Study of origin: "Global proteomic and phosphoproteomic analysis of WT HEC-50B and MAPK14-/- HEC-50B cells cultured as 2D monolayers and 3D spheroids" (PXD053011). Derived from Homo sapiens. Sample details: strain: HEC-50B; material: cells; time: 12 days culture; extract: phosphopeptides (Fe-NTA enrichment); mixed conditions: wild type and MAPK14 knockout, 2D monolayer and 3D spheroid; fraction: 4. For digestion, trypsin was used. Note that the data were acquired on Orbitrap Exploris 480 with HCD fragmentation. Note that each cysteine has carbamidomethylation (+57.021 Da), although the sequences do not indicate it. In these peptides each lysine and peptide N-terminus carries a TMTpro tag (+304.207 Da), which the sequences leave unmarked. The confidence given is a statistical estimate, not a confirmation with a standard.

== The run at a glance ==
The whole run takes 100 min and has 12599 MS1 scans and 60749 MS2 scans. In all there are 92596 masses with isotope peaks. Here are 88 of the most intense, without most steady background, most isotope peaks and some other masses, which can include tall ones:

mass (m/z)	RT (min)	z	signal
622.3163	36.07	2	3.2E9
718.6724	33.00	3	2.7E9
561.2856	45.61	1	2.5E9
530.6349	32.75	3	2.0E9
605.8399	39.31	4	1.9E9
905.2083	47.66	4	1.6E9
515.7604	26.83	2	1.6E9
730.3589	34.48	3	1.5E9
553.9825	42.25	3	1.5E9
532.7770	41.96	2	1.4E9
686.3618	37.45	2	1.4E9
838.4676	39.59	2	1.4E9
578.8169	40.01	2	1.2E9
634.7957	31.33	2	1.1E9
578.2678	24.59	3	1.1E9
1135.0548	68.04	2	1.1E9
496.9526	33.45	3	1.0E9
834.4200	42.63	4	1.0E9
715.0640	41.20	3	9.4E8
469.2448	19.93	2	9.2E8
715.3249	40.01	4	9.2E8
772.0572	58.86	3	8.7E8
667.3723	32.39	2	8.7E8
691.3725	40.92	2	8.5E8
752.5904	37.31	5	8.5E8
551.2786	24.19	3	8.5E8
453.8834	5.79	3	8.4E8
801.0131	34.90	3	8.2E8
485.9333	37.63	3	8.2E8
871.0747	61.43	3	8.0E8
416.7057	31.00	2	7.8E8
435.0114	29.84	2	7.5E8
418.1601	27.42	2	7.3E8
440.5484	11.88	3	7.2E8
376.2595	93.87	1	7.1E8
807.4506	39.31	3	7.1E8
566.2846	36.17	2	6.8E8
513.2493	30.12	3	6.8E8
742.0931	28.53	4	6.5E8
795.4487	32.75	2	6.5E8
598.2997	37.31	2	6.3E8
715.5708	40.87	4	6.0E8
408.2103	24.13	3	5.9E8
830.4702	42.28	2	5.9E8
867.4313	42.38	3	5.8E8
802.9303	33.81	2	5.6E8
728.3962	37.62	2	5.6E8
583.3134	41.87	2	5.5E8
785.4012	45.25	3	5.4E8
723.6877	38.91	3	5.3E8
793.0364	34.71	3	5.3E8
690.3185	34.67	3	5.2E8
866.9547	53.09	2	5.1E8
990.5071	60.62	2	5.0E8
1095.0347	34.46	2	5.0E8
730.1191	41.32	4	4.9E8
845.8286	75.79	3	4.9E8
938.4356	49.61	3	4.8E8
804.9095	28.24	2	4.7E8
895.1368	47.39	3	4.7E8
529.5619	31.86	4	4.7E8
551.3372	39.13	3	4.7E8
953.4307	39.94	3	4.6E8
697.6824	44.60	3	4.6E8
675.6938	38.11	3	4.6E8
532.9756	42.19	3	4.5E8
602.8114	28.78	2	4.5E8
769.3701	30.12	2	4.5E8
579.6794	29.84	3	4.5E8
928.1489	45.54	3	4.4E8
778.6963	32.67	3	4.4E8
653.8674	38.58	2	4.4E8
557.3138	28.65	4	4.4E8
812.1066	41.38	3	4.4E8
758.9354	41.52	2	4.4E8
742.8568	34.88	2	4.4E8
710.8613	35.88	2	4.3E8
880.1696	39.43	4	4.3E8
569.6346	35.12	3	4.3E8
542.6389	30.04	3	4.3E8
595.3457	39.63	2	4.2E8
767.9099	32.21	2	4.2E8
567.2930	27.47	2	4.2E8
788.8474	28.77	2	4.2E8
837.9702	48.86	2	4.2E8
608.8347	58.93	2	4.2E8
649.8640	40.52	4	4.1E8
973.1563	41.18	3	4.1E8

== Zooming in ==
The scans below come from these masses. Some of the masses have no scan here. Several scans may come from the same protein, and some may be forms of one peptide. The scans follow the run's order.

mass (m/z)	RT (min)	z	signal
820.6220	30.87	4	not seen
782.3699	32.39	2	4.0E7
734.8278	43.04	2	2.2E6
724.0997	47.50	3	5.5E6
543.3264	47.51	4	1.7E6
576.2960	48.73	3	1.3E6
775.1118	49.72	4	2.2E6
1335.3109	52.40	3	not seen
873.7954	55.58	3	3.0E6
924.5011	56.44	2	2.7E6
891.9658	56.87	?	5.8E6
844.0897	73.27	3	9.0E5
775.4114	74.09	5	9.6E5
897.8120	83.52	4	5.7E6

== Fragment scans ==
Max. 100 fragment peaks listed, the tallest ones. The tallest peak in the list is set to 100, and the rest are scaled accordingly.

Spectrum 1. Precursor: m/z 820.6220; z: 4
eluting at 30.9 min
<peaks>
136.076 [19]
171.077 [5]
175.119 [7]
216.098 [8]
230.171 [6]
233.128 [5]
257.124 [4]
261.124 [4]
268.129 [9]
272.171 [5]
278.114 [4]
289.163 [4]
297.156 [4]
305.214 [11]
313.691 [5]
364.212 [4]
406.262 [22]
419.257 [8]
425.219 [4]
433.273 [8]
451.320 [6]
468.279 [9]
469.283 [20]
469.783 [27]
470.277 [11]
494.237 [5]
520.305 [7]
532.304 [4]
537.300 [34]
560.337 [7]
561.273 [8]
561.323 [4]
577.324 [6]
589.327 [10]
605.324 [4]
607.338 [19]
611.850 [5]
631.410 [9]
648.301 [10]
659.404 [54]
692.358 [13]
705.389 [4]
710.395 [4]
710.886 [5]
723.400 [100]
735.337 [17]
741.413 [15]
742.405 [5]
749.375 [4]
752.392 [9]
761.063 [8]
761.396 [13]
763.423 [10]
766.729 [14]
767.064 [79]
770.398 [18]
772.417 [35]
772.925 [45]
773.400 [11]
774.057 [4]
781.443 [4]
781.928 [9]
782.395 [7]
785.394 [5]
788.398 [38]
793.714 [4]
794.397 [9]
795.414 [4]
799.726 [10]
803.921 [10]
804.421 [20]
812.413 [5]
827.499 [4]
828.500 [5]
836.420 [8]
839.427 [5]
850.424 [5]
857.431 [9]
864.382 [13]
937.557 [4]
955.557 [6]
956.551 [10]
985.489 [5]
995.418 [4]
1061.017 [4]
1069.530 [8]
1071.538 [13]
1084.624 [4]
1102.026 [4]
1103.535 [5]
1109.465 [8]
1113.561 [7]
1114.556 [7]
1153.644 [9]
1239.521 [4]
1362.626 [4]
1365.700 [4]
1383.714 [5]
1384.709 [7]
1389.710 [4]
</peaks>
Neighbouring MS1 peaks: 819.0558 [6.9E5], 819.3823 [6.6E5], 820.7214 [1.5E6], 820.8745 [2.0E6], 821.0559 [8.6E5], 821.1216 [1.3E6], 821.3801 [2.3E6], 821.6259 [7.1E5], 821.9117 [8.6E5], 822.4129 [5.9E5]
Proposed sequence: QSSYSQQPYNNQGQQQNMESSGSQGGR, 99%
Protein: TATA-binding protein-associated factor 2N (TAF15, Q92804)
Explained peaks:
* 607.338 = b3
* 136.076 = imm Y
* 770.398 = b4
* 735.337 = y8
* 864.382 = y9
* 305.214 = cleaved tag
* 589.327 = b3-H2O
* 648.301 = y7
* 752.392 = b4-H2O
* 857.431 = b5
* 1109.465 = y11
* 433.273 = b1
* 561.273 = y6
* 1114.556 = b7 13C
* 1113.561 = b7
* 175.119 = y1
* 520.305 = b2
* 985.489 = b6
* 742.405 = a4
* 839.427 = b5-H2O
* 995.418 = y10
* 289.163 = y3

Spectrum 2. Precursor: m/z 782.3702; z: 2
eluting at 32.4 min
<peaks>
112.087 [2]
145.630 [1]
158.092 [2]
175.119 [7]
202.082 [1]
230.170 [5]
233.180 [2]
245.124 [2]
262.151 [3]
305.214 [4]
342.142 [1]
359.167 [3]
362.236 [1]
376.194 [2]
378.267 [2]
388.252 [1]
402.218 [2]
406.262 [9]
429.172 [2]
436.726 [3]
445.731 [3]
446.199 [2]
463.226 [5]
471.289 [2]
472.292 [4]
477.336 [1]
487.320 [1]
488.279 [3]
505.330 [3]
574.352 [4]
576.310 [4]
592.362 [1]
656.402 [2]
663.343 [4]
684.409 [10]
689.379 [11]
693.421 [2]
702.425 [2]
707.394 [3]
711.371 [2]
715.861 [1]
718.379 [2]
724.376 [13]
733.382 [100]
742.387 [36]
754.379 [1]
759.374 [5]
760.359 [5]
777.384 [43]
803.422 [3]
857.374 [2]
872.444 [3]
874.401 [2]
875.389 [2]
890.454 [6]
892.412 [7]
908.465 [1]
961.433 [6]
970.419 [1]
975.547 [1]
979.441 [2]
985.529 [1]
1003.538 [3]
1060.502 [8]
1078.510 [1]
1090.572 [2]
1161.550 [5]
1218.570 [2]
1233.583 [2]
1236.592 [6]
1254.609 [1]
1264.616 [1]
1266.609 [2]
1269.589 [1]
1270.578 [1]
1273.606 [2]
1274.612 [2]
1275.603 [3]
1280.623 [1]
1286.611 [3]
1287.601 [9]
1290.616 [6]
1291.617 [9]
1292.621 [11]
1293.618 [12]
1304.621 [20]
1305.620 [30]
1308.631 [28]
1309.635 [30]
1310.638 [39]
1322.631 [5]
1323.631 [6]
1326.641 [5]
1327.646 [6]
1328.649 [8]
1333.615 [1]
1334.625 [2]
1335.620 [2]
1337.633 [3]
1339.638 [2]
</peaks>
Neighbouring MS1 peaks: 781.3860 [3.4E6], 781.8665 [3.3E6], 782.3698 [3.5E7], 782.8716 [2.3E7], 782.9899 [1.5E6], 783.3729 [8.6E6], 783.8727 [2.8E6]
Proposed sequence: TVS[Phospho]DNSLSNSR, 98%
Protein: Formin-binding protein 1 (FNBP1, Q96RU3)
Explained peaks:
* 733.382 = prec-H3PO4 2+
* 777.384 = y7
* 689.379 = b4-H3PO4
* 406.262 = b1
* 1060.502 = y10-H3PO4
* 892.412 = y8
* 175.119 = y1
* 961.433 = y9-H3PO4
* 890.454 = b6-H3PO4
* 463.226 = y4
* 759.374 = y7-H2O
* 760.359 = y7-NH3
* 663.343 = y6
* 305.214 = cleaved tag
* 574.352 = b3-H3PO4
* 576.310 = y5
* 505.330 = b2
* 1003.538 = b7-H3PO4
* 359.167 = y3-NH3
* 262.151 = y2
* 803.422 = b5-H3PO4
* 245.124 = y2-NH3
* 158.092 = y1-NH3
* 112.087 = imm R-NH3
* 376.194 = y3
* 446.199 = y4-NH3
* 874.401 = y8-H2O
* 875.389 = y8-NH3
* 378.267 = a1
* 1090.572 = b8-H3PO4
* 487.320 = b2-H2O
* 477.336 = a2
* 970.419 = b6-H2O

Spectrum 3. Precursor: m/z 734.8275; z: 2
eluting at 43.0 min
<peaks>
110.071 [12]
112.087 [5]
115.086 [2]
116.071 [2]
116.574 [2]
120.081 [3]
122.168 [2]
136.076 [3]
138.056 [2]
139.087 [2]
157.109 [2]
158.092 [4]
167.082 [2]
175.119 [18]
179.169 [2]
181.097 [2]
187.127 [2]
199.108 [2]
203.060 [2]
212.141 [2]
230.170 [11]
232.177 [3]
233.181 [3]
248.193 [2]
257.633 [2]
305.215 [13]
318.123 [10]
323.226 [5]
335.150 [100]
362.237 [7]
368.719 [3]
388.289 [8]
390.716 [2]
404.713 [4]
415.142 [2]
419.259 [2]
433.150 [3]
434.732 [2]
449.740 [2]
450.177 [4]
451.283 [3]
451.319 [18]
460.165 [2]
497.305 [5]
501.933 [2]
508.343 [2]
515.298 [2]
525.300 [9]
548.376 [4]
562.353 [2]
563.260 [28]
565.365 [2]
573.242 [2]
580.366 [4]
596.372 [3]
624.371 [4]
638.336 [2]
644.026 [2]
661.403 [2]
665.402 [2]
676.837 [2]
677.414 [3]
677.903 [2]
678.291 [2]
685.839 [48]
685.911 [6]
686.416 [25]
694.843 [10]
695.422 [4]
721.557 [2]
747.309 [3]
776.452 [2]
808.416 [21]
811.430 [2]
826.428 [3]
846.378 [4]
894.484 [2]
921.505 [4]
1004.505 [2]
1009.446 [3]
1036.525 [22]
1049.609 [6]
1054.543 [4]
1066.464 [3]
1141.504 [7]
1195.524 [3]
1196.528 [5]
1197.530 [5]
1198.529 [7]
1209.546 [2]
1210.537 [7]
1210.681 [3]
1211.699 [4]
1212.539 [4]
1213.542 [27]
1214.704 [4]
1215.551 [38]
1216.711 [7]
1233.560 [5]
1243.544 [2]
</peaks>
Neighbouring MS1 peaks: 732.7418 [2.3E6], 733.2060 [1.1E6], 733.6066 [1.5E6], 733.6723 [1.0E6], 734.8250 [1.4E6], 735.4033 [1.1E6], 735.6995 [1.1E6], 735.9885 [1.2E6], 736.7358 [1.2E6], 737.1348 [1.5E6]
Proposed sequence: GYVS[Phospho]DIDCR, 99%
Protein: Glutamate--cysteine ligase catalytic subunit (GCLC, P48506)
Explained peaks:
* 335.150 = y2
* 685.839 = prec-H3PO4 2+
* 563.260 = y4
* 1036.525 = b7-H3PO4
* 808.416 = b5-H3PO4
* 175.119 = y1
* 305.215 = cleaved tag
* 318.123 = y2-NH3
* 525.300 = b2
* 362.237 = b1
* 497.305 = a2
* 112.087 = imm R-NH3
* 450.177 = y3
* 921.505 = b6-H3PO4
* 846.378 = y7-H3PO4
* 158.092 = y1-NH3
* 624.371 = b3
* 433.150 = y3-NH3
* 596.372 = a3
* 136.076 = imm Y
* 747.309 = y6-H3PO4
* 1009.446 = y8-H3PO4
* 678.291 = y5
* 157.109 = y1-H2O

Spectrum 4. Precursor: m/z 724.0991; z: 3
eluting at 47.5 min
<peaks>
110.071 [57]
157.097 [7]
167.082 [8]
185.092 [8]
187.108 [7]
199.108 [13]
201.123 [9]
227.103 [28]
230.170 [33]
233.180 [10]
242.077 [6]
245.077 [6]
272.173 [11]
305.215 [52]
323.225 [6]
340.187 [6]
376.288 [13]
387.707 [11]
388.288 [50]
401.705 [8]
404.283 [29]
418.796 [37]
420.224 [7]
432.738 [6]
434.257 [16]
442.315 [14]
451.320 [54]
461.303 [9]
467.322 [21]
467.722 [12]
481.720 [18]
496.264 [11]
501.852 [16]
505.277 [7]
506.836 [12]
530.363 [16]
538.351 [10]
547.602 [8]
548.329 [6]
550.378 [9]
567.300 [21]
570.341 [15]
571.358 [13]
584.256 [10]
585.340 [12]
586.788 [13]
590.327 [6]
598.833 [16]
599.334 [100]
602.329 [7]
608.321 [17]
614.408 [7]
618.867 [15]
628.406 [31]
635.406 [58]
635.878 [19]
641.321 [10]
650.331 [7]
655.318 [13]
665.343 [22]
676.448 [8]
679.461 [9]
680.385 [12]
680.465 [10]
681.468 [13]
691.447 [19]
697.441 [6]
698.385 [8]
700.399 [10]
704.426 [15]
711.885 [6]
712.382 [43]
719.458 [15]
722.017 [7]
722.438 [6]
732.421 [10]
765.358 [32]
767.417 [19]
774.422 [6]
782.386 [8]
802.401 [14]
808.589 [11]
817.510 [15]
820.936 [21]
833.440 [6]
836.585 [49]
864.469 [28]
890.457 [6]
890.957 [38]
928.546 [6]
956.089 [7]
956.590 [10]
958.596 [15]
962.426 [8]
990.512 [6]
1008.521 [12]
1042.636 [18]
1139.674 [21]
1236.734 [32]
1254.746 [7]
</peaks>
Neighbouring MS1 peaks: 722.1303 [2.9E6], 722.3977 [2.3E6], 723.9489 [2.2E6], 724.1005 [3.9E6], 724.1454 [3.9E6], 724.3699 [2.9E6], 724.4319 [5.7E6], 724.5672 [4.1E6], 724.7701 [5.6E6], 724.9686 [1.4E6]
Proposed sequence: VKPPPQIS[Phospho]PSK, 99%
Protein: BCAS3 microtubule associated cell migration factor (BCAS3, Q9H6U6)
Explained peaks:
* 635.406 = y3
* 451.320 = y1
* 305.215 = cleaved tag
* 836.585 = b2
* 418.796 = b2 2+
* 1236.734 = y9-H3PO4
* 628.406 = b6 2+
* 404.283 = b1
* 467.322 = b3 2+
* 1139.674 = y8-H3PO4
* 691.447 = prec-H3PO4 3+
* 817.510 = y5-H3PO4
* 704.426 = y4-H3PO4
* 570.341 = y8-H3PO4 2+
* 618.867 = y9-H3PO4 2+
* 719.458 = b8-H3PO4 2+
* 802.401 = y4
* 376.288 = a1
* 808.589 = a2
* 538.351 = y2
* 401.705 = y4 2+
* 420.224 = internal-PPPQ

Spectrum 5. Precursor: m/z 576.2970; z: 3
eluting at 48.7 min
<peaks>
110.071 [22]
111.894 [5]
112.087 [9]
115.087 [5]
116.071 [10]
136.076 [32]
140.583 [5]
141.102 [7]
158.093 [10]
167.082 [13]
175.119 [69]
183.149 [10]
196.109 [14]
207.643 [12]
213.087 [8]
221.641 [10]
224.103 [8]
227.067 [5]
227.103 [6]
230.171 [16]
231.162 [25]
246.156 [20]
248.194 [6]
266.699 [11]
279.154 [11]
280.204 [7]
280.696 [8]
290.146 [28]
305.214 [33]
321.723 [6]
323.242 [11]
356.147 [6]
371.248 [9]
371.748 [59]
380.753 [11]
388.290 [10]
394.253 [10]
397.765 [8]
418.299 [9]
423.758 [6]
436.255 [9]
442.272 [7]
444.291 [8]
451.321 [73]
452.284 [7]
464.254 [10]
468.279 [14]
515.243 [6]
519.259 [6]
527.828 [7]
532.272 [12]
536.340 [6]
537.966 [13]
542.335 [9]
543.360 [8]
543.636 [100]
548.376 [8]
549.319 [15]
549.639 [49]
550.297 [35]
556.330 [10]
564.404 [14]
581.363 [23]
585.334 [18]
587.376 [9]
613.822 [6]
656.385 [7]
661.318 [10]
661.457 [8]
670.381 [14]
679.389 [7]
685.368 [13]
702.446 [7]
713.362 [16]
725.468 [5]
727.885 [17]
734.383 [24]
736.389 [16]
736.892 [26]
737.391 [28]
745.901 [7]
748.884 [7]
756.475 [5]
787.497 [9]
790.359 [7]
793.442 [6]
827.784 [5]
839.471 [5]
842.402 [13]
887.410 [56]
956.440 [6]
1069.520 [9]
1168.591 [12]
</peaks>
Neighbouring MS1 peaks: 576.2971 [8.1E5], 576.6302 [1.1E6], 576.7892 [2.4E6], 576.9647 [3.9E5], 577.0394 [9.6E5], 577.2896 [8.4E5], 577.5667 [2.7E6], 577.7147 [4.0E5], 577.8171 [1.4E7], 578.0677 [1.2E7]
Proposed sequence: RVLS[Phospho]PEELEDR, 99%
Protein: Chromodomain-helicase-DNA-binding protein 1-like (CHD1L, Q86WJ1)
Explained peaks:
* 543.636 = prec-H3PO4 3+
* 175.119 = y1
* 371.748 = b4-H3PO4 2+
* 887.410 = y7
* 305.214 = cleaved tag
* 290.146 = y2
* 231.162 = b1 2+
* 549.319 = b7-H3PO4 2+
* 670.381 = b9-H3PO4 2+
* 1168.591 = y10-H3PO4
* 532.272 = y4
* 158.093 = y1-NH3
* 661.318 = y5
* 1069.520 = y9-H3PO4
* 112.087 = imm R-NH3
* 280.696 = b2 2+
* 543.360 = b2-NH3
* 790.359 = y6
* 956.440 = y8-H3PO4
* 356.147 = internal-PEE
* 515.243 = y4-NH3

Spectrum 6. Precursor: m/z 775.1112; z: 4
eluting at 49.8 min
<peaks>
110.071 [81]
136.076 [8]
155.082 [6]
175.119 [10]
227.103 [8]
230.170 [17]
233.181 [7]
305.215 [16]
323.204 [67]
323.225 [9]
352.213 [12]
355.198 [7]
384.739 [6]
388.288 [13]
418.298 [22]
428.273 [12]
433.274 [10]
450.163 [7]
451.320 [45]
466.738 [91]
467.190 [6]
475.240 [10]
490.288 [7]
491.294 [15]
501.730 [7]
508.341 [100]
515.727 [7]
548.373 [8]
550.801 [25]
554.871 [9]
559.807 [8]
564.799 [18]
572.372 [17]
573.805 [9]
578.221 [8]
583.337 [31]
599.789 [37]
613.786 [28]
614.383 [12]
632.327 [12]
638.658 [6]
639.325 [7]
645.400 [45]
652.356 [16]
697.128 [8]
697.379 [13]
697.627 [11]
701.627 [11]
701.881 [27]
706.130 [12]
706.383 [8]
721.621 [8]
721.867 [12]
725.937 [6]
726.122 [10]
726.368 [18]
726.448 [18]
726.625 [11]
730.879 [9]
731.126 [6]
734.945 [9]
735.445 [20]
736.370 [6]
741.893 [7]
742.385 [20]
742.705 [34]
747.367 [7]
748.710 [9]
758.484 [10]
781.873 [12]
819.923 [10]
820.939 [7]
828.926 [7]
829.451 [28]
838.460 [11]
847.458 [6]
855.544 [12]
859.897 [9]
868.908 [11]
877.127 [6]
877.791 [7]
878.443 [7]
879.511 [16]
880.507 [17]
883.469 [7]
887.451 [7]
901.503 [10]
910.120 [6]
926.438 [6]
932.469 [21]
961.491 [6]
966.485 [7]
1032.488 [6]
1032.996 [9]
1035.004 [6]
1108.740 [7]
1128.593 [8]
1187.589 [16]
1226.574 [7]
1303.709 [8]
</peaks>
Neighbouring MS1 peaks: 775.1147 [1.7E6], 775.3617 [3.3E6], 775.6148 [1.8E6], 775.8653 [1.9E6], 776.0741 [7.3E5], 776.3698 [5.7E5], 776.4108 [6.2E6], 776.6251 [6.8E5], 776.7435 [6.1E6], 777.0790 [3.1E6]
Proposed sequence: QGGRCS[Phospho]PVPGLSSS[Phospho]PSGS[Phospho]PLHGK, 75%; alternatively QGGRCS[Phospho]PVPGLS[Phospho]SSPSGS[Phospho]PLHGK, 10%; alternatively QGGRCS[Phospho]PVPGLSS[Phospho]SPSGS[Phospho]PLHGK, 10%
The doubt is over which residue is modified.
Protein: BCAS3 microtubule associated cell migration factor (BCAS3, Q9H6U6)
Explained peaks (best match):
* 508.341 = y2
* 466.738 = b6-H3PO4 2+
* 110.071 = imm H
* 323.204 = y3 2+
* 645.400 = y3
* 451.320 = y1
* 583.337 = y9-H3PO4 2+
* 613.786 = b8 2+
* 932.469 = b6-H3PO4
* 564.799 = b8-H3PO4 2+
* 305.215 = cleaved tag
* 491.294 = y7-H3PO4 2+
* 428.273 = y5 2+
* 855.544 = y5
* 632.327 = y9 2+
* 352.213 = b4 2+
* 781.873 = b12-H2O 2+
* 868.908 = b14-H3PO4 2+
* 433.274 = b1
* 758.484 = y4
* 1128.593 = b8-H3PO4
* 1226.574 = b8
* 355.198 = internal-PGLS
* 515.727 = b6 2+
* 747.367 = b11 2+
* 741.893 = b12-H3PO4 2+
* 887.451 = y15-H3PO4 2+
* 155.082 = internal-PG

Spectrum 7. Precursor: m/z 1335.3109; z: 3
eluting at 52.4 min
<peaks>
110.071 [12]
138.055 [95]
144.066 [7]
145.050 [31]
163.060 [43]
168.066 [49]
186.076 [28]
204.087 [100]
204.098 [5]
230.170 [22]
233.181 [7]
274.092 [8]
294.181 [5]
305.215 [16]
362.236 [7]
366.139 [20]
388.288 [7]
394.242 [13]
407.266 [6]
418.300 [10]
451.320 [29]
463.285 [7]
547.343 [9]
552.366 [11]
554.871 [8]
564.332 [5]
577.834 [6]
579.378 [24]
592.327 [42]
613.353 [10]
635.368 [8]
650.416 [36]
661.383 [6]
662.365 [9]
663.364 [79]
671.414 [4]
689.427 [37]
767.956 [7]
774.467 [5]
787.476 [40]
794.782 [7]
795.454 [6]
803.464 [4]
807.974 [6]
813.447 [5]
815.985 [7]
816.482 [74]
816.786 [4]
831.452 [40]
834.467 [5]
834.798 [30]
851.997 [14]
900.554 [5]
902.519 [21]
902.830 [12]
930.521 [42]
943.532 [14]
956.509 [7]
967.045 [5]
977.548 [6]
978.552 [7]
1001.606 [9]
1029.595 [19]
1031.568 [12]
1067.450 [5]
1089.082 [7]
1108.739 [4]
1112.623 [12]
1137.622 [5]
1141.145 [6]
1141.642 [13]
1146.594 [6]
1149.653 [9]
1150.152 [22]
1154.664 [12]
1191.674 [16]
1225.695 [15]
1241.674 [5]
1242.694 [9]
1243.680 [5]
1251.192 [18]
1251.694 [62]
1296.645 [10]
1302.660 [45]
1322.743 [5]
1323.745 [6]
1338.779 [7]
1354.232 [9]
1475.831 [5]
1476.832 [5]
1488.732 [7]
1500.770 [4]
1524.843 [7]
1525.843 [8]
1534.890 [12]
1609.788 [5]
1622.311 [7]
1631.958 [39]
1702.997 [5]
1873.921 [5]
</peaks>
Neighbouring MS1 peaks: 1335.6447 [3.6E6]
Proposed sequence: GTEAPAVVT[Phospho]EEEDDDEETAPPVIAPRPDHTK, 99%
Protein: Serine/threonine-protein kinase PAK 2 (PAK2, Q13177)
Explained peaks:
* 663.364 = b4
* 816.482 = y12 2+
* 1302.660 = prec-H3PO4 3+
* 592.327 = b3
* 930.521 = b7
* 831.452 = b6
* 1631.958 = y12
* 689.427 = y3
* 451.320 = y1
* 902.519 = y14 2+
* 1029.595 = b8
* 305.215 = cleaved tag
* 1225.695 = y8
* 851.997 = y13 2+
* 1112.623 = b9-H3PO4
* 1534.890 = y11
* 1031.568 = y16 2+
* 1154.664 = y7
* 110.071 = imm H
* 552.366 = y2
* 613.353 = y8 2+
* 635.368 = a4
* 1622.311 = y27-H3PO4 2+
* 463.285 = b2
* 1488.732 = y24-H3PO4 2+
* 1338.779 = y9
* 362.236 = b1
* 1089.082 = y17 2+
* 767.956 = y11 2+
* 577.834 = y7 2+
* 807.974 = y12-NH3 2+
* 1146.594 = y18 2+
* 661.383 = y9-NH3 2+
* 407.266 = internal-PPVI
* 1241.674 = b10-H3PO4
* 967.045 = y15 2+
* 294.181 = internal-PPV
* 813.447 = b6-H2O
* 1702.997 = y13
* 564.332 = a3
* 803.464 = a6
* 671.414 = y3-H2O

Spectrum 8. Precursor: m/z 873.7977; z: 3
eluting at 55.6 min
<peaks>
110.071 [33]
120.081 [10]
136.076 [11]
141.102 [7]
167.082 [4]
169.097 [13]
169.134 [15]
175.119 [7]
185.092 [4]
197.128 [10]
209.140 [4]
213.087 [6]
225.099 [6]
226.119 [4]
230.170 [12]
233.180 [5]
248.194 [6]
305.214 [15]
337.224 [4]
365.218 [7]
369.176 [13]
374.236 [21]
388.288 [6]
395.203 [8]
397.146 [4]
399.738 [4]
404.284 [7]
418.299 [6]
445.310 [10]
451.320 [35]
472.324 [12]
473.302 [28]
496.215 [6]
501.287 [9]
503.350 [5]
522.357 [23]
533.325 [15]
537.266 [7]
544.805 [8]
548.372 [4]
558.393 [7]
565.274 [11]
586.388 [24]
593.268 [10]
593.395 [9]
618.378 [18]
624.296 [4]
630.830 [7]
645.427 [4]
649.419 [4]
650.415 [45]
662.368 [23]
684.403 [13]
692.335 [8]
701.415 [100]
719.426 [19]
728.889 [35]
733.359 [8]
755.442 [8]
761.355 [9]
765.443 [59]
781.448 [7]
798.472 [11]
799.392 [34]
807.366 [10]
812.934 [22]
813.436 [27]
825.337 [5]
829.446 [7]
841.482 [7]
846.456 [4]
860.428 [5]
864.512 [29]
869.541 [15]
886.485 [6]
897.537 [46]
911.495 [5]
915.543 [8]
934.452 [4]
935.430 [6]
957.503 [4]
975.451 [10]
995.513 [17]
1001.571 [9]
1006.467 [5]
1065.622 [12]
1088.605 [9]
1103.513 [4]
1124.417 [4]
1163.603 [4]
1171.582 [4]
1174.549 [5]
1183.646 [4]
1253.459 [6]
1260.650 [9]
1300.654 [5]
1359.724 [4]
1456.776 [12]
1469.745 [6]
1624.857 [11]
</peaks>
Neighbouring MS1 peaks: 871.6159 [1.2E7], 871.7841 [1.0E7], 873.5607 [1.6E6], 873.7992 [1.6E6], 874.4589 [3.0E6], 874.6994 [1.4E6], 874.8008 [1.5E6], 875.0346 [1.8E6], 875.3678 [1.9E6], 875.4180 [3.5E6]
Proposed sequence: S[Phospho]VIDPVPAPVGDSHVDGAAK, 99%
Protein: Serine/threonine-protein kinase PAK 2 (PAK2, Q13177)
Explained peaks:
* 701.415 = b4-H3PO4
* 765.443 = y5
* 897.537 = b6-H3PO4
* 650.415 = y4
* 451.320 = y1
* 728.889 = y12 2+
* 799.392 = b4
* 110.071 = imm H
* 864.512 = y6
* 473.302 = b2-H3PO4
* 813.436 = y14 2+ 13C
* 586.388 = b3-H3PO4
* 522.357 = y2
* 812.934 = y14 2+
* 995.513 = b6
* 169.134 = internal-PV-CO
* 305.214 = cleaved tag
* 369.176 = internal-PVGD
* 169.097 = internal-PA
* 1065.622 = b8-H3PO4
* 1456.776 = y12
* 798.472 = b5-H3PO4
* 1624.857 = y14
* 197.128 = internal-PV
* 593.268 = internal-PVGDSH
* 1260.650 = b9
* 501.287 = y7 2+
* 593.395 = y3
* 1088.605 = y8
* 1001.571 = y7
* 544.805 = y8 2+
* 630.830 = y10 2+
* 829.446 = b14-H3PO4 2+
* 537.266 = internal-PAPVGD
* 365.218 = internal-PVPA
* 141.102 = internal-PA-CO
* 225.099 = internal-SH
* 213.087 = internal-DP
* 1359.724 = b10
* 1163.603 = b8
* 185.092 = internal-DP-CO
* 397.146 = internal-GDSH

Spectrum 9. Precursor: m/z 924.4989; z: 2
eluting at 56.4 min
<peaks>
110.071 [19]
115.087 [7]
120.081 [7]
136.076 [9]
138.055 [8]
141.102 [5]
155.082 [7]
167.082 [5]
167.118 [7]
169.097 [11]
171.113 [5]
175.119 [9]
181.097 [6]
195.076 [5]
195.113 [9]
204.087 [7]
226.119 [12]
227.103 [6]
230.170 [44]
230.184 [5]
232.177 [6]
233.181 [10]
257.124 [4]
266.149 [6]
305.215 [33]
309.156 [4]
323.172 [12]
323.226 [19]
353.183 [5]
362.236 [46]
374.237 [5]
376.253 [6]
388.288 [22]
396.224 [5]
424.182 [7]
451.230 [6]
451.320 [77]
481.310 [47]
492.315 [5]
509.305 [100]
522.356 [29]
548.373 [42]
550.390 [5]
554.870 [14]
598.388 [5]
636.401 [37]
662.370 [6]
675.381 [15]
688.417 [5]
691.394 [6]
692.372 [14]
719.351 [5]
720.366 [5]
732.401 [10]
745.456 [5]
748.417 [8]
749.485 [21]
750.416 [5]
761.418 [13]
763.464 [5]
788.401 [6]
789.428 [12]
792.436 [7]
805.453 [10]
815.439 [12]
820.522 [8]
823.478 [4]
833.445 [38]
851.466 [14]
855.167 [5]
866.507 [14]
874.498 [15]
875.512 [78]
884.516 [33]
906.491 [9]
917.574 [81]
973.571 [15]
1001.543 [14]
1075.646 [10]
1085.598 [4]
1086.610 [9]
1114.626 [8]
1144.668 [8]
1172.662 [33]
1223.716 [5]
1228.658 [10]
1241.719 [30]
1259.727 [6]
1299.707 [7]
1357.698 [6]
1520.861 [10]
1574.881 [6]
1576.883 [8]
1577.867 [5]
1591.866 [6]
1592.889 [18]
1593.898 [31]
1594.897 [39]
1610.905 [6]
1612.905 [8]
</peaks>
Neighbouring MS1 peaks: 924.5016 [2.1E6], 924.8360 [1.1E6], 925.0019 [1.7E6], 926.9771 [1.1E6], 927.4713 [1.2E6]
Proposed sequence: GFPSGT[Phospho]PALNAK, 60%; alternatively GFPS[Phospho]GTPALNAK, 35%
The doubt is over which residue is modified.
Protein: Serine/threonine-protein kinase PAK 2 (PAK2, Q13177)
Explained peaks (best match):
* 509.305 = b2
* 917.574 = y6
* 875.512 = prec-H3PO4 2+
* 451.320 = y1
* 481.310 = a2
* 362.236 = b1
* 833.445 = b6-H3PO4
* 636.401 = y3
* 305.215 = cleaved tag
* 1241.719 = y10-H3PO4
* 522.356 = y2
* 749.485 = y4
* 675.381 = b4-H2O
* 1001.543 = b8-H3PO4
* 169.097 = internal-PA
* 732.401 = b5-H2O
* 1228.658 = b10-H3PO4
* 820.522 = y5
* 1114.626 = b9-H3PO4
* 1144.668 = y9-H3PO4
* 1299.707 = b11-H3PO4
* 120.081 = imm F
* 141.102 = internal-PA-CO
* 396.224 = internal-PALN
* 750.416 = b5

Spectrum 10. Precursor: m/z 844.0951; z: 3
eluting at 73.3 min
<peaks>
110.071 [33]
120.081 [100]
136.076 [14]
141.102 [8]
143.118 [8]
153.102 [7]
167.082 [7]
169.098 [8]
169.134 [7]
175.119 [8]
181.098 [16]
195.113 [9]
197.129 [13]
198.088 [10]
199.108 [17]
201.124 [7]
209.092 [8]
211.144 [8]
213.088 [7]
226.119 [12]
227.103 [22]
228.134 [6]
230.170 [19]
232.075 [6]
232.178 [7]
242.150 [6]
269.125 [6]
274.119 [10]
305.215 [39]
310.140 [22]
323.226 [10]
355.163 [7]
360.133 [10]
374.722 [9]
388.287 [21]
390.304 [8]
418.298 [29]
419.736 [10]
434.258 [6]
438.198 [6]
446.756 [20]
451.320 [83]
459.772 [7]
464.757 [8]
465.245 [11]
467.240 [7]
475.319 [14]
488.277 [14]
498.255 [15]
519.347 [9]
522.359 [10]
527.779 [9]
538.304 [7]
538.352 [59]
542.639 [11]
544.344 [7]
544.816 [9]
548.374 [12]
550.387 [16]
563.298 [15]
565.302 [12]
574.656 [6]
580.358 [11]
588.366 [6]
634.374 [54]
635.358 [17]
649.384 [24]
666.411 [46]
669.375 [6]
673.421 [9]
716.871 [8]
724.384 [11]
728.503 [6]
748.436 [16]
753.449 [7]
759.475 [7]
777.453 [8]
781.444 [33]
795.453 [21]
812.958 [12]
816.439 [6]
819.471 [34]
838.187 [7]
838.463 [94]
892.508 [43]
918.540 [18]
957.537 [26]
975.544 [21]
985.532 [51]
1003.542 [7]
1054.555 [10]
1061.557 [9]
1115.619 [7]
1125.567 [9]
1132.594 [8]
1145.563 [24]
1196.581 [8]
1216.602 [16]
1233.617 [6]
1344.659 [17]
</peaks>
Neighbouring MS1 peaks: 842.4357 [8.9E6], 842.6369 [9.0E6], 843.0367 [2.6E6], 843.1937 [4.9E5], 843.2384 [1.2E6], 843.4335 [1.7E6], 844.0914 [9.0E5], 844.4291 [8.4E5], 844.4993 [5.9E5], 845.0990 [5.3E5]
Proposed sequence: LTDFGFCAQIT[Phospho]PEQSK, 90%
Protein: Serine/threonine-protein kinase PAK 2 (PAK2, Q13177) (or a close relative)
Explained peaks:
* 120.081 = imm F
* 838.463 = b5
* 451.320 = y1
* 538.352 = y2
* 634.374 = b3
* 985.532 = b6
* 666.411 = y3
* 892.508 = y5
* 305.215 = cleaved tag
* 781.444 = b4
* 418.298 = b1
* 957.537 = a6
* 649.384 = y3-NH3
* 1145.563 = b7
* 227.103 = internal-PE
* 975.544 = y6-H3PO4
* 795.453 = y4
* 446.756 = y5 2+
* 1344.659 = b9
* 199.108 = internal-PE-CO
* 1216.602 = b8
* 488.277 = y6-H3PO4 2+
* 724.384 = y10-H3PO4 2+
* 360.133 = internal-CAQ
* 544.816 = y7-H3PO4 2+
* 519.347 = b2
* 209.092 = internal-PE-H2O
* 390.304 = a1
* 355.163 = internal-PEQ
* 753.449 = a4
* 242.150 = internal-QI
* 232.075 = internal-CA

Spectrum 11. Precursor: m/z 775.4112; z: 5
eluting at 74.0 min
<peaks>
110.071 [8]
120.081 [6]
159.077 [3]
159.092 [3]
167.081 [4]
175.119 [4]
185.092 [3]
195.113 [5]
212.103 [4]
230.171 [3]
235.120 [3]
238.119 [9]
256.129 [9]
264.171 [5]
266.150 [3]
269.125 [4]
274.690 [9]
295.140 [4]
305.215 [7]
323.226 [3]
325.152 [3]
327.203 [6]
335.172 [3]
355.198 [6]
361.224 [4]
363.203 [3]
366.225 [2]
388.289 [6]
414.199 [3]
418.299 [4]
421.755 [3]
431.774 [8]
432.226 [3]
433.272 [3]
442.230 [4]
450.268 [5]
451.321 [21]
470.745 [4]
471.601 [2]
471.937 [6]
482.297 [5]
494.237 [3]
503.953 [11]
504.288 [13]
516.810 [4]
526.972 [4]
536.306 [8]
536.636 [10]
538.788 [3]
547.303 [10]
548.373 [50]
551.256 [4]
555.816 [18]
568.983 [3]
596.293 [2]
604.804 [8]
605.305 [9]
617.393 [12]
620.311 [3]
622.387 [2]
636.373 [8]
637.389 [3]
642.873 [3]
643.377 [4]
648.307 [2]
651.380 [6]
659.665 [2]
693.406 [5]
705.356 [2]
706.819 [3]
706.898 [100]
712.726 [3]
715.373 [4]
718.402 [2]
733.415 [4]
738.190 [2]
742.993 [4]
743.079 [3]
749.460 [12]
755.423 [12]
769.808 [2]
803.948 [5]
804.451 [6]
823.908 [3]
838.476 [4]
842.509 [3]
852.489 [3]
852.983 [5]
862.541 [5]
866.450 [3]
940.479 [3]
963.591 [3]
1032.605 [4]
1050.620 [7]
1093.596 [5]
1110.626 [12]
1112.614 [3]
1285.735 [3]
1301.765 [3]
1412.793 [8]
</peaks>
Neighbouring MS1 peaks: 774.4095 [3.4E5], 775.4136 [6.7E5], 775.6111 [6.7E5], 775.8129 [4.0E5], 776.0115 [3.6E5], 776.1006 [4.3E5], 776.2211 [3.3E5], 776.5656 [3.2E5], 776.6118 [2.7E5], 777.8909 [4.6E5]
Proposed sequence: LMSLLTSPHQPPPPPPASASPSAVPNGPQS[Phospho]PK, 99%
Protein: Formin-binding protein 1 (FNBP1, Q96RU3)
Explained peaks:
* 706.898 = b10 2+
* 548.373 = y2
* 451.321 = y1
* 555.816 = y8-H3PO4 2+
* 617.393 = y3-H3PO4
* 755.423 = b11 2+
* 749.460 = b4
* 1110.626 = y8-H3PO4
* 605.305 = y8 2+ 13C
* 238.119 = internal-PAS-H2O
* 274.690 = y2 2+
* 256.129 = internal-PAS
* 604.804 = y8 2+
* 110.071 = imm H
* 1412.793 = b10
* 636.373 = b3
* 305.215 = cleaved tag
* 1050.620 = b7
* 804.451 = b12 2+ 13C
* 355.198 = internal-PSAV
* 862.541 = b5
* 803.948 = b12 2+
* 450.268 = y6-H3PO4 2+
* 195.113 = internal-PP
* 470.745 = y5 2+
* 715.373 = y3
* 212.103 = internal-PN
* 167.081 = internal-SP-H2O
* 269.125 = internal-PNG
* 1032.605 = b7-H2O
* 643.377 = b9 2+ 13C
* 418.299 = b1
* 421.755 = y5-H3PO4 2+
* 642.873 = b9 2+
* 414.199 = internal-PASAS
* 494.237 = internal-PNGPQ
* 1112.614 = b19 2+
* 185.092 = internal-SP
* 852.489 = b13 2+
* 842.509 = y5-H3PO4
* 363.203 = internal-PPPA
* 963.591 = b6
* 266.150 = internal-PPA
* 940.479 = y5
* 235.120 = internal-PH
* 159.077 = internal-AS
* 596.293 = y8-NH3 2+

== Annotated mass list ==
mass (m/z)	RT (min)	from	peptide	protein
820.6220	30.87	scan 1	QSSYSQQPYNNQGQQQNMESSGSQGGR	TAF15
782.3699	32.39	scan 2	TVS[Phospho]DNSLSNSR	FNBP1
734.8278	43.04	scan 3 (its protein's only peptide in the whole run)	GYVS[Phospho]DIDCR	GCLC (rests on one peptide)
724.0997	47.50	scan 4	VKPPPQIS[Phospho]PSK	BCAS3
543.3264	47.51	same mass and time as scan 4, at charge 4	VKPPPQIS[Phospho]PSK	BCAS3
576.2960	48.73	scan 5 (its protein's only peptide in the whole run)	RVLS[Phospho]PEELEDR	CHD1L (rests on one peptide)
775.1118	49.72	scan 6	QGGRCS[Phospho]PVPGLSSS[Phospho]PSGS[Phospho]PLHGK (site uncertain)	BCAS3
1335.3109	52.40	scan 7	GTEAPAVVT[Phospho]EEEDDDEETAPPVIAPRPDHTK	PAK2
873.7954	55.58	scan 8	S[Phospho]VIDPVPAPVGDSHVDGAAK	PAK2
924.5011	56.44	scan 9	GFPSGT[Phospho]PALNAK (site uncertain)	PAK2
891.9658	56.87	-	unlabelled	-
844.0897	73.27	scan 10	LTDFGFCAQIT[Phospho]PEQSK	PAK2 (or a close relative)
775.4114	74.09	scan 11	LMSLLTSPHQPPPPPPASASPSAVPNGPQS[Phospho]PK	FNBP1
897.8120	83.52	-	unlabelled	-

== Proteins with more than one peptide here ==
- Scans 2 and 11: 2 peptides of Formin-binding protein 1 (FNBP1, Q96RU3). These scans cover residues 294-304 and 330-361 of its 617 residues.
- Scans 4 and 6: 2 peptides of BCAS3 microtubule associated cell migration factor (BCAS3, Q9H6U6). These scans cover residues 475-497 and 563-573 of its 928 residues.
- Scans 7, 8, 9 and 10: 4 peptides of Serine/threonine-protein kinase PAK 2 (PAK2, Q13177). These scans cover residues 149-191, 197-216 and 384-399 of its 524 residues. 1 of the peptides could also come from a close relative.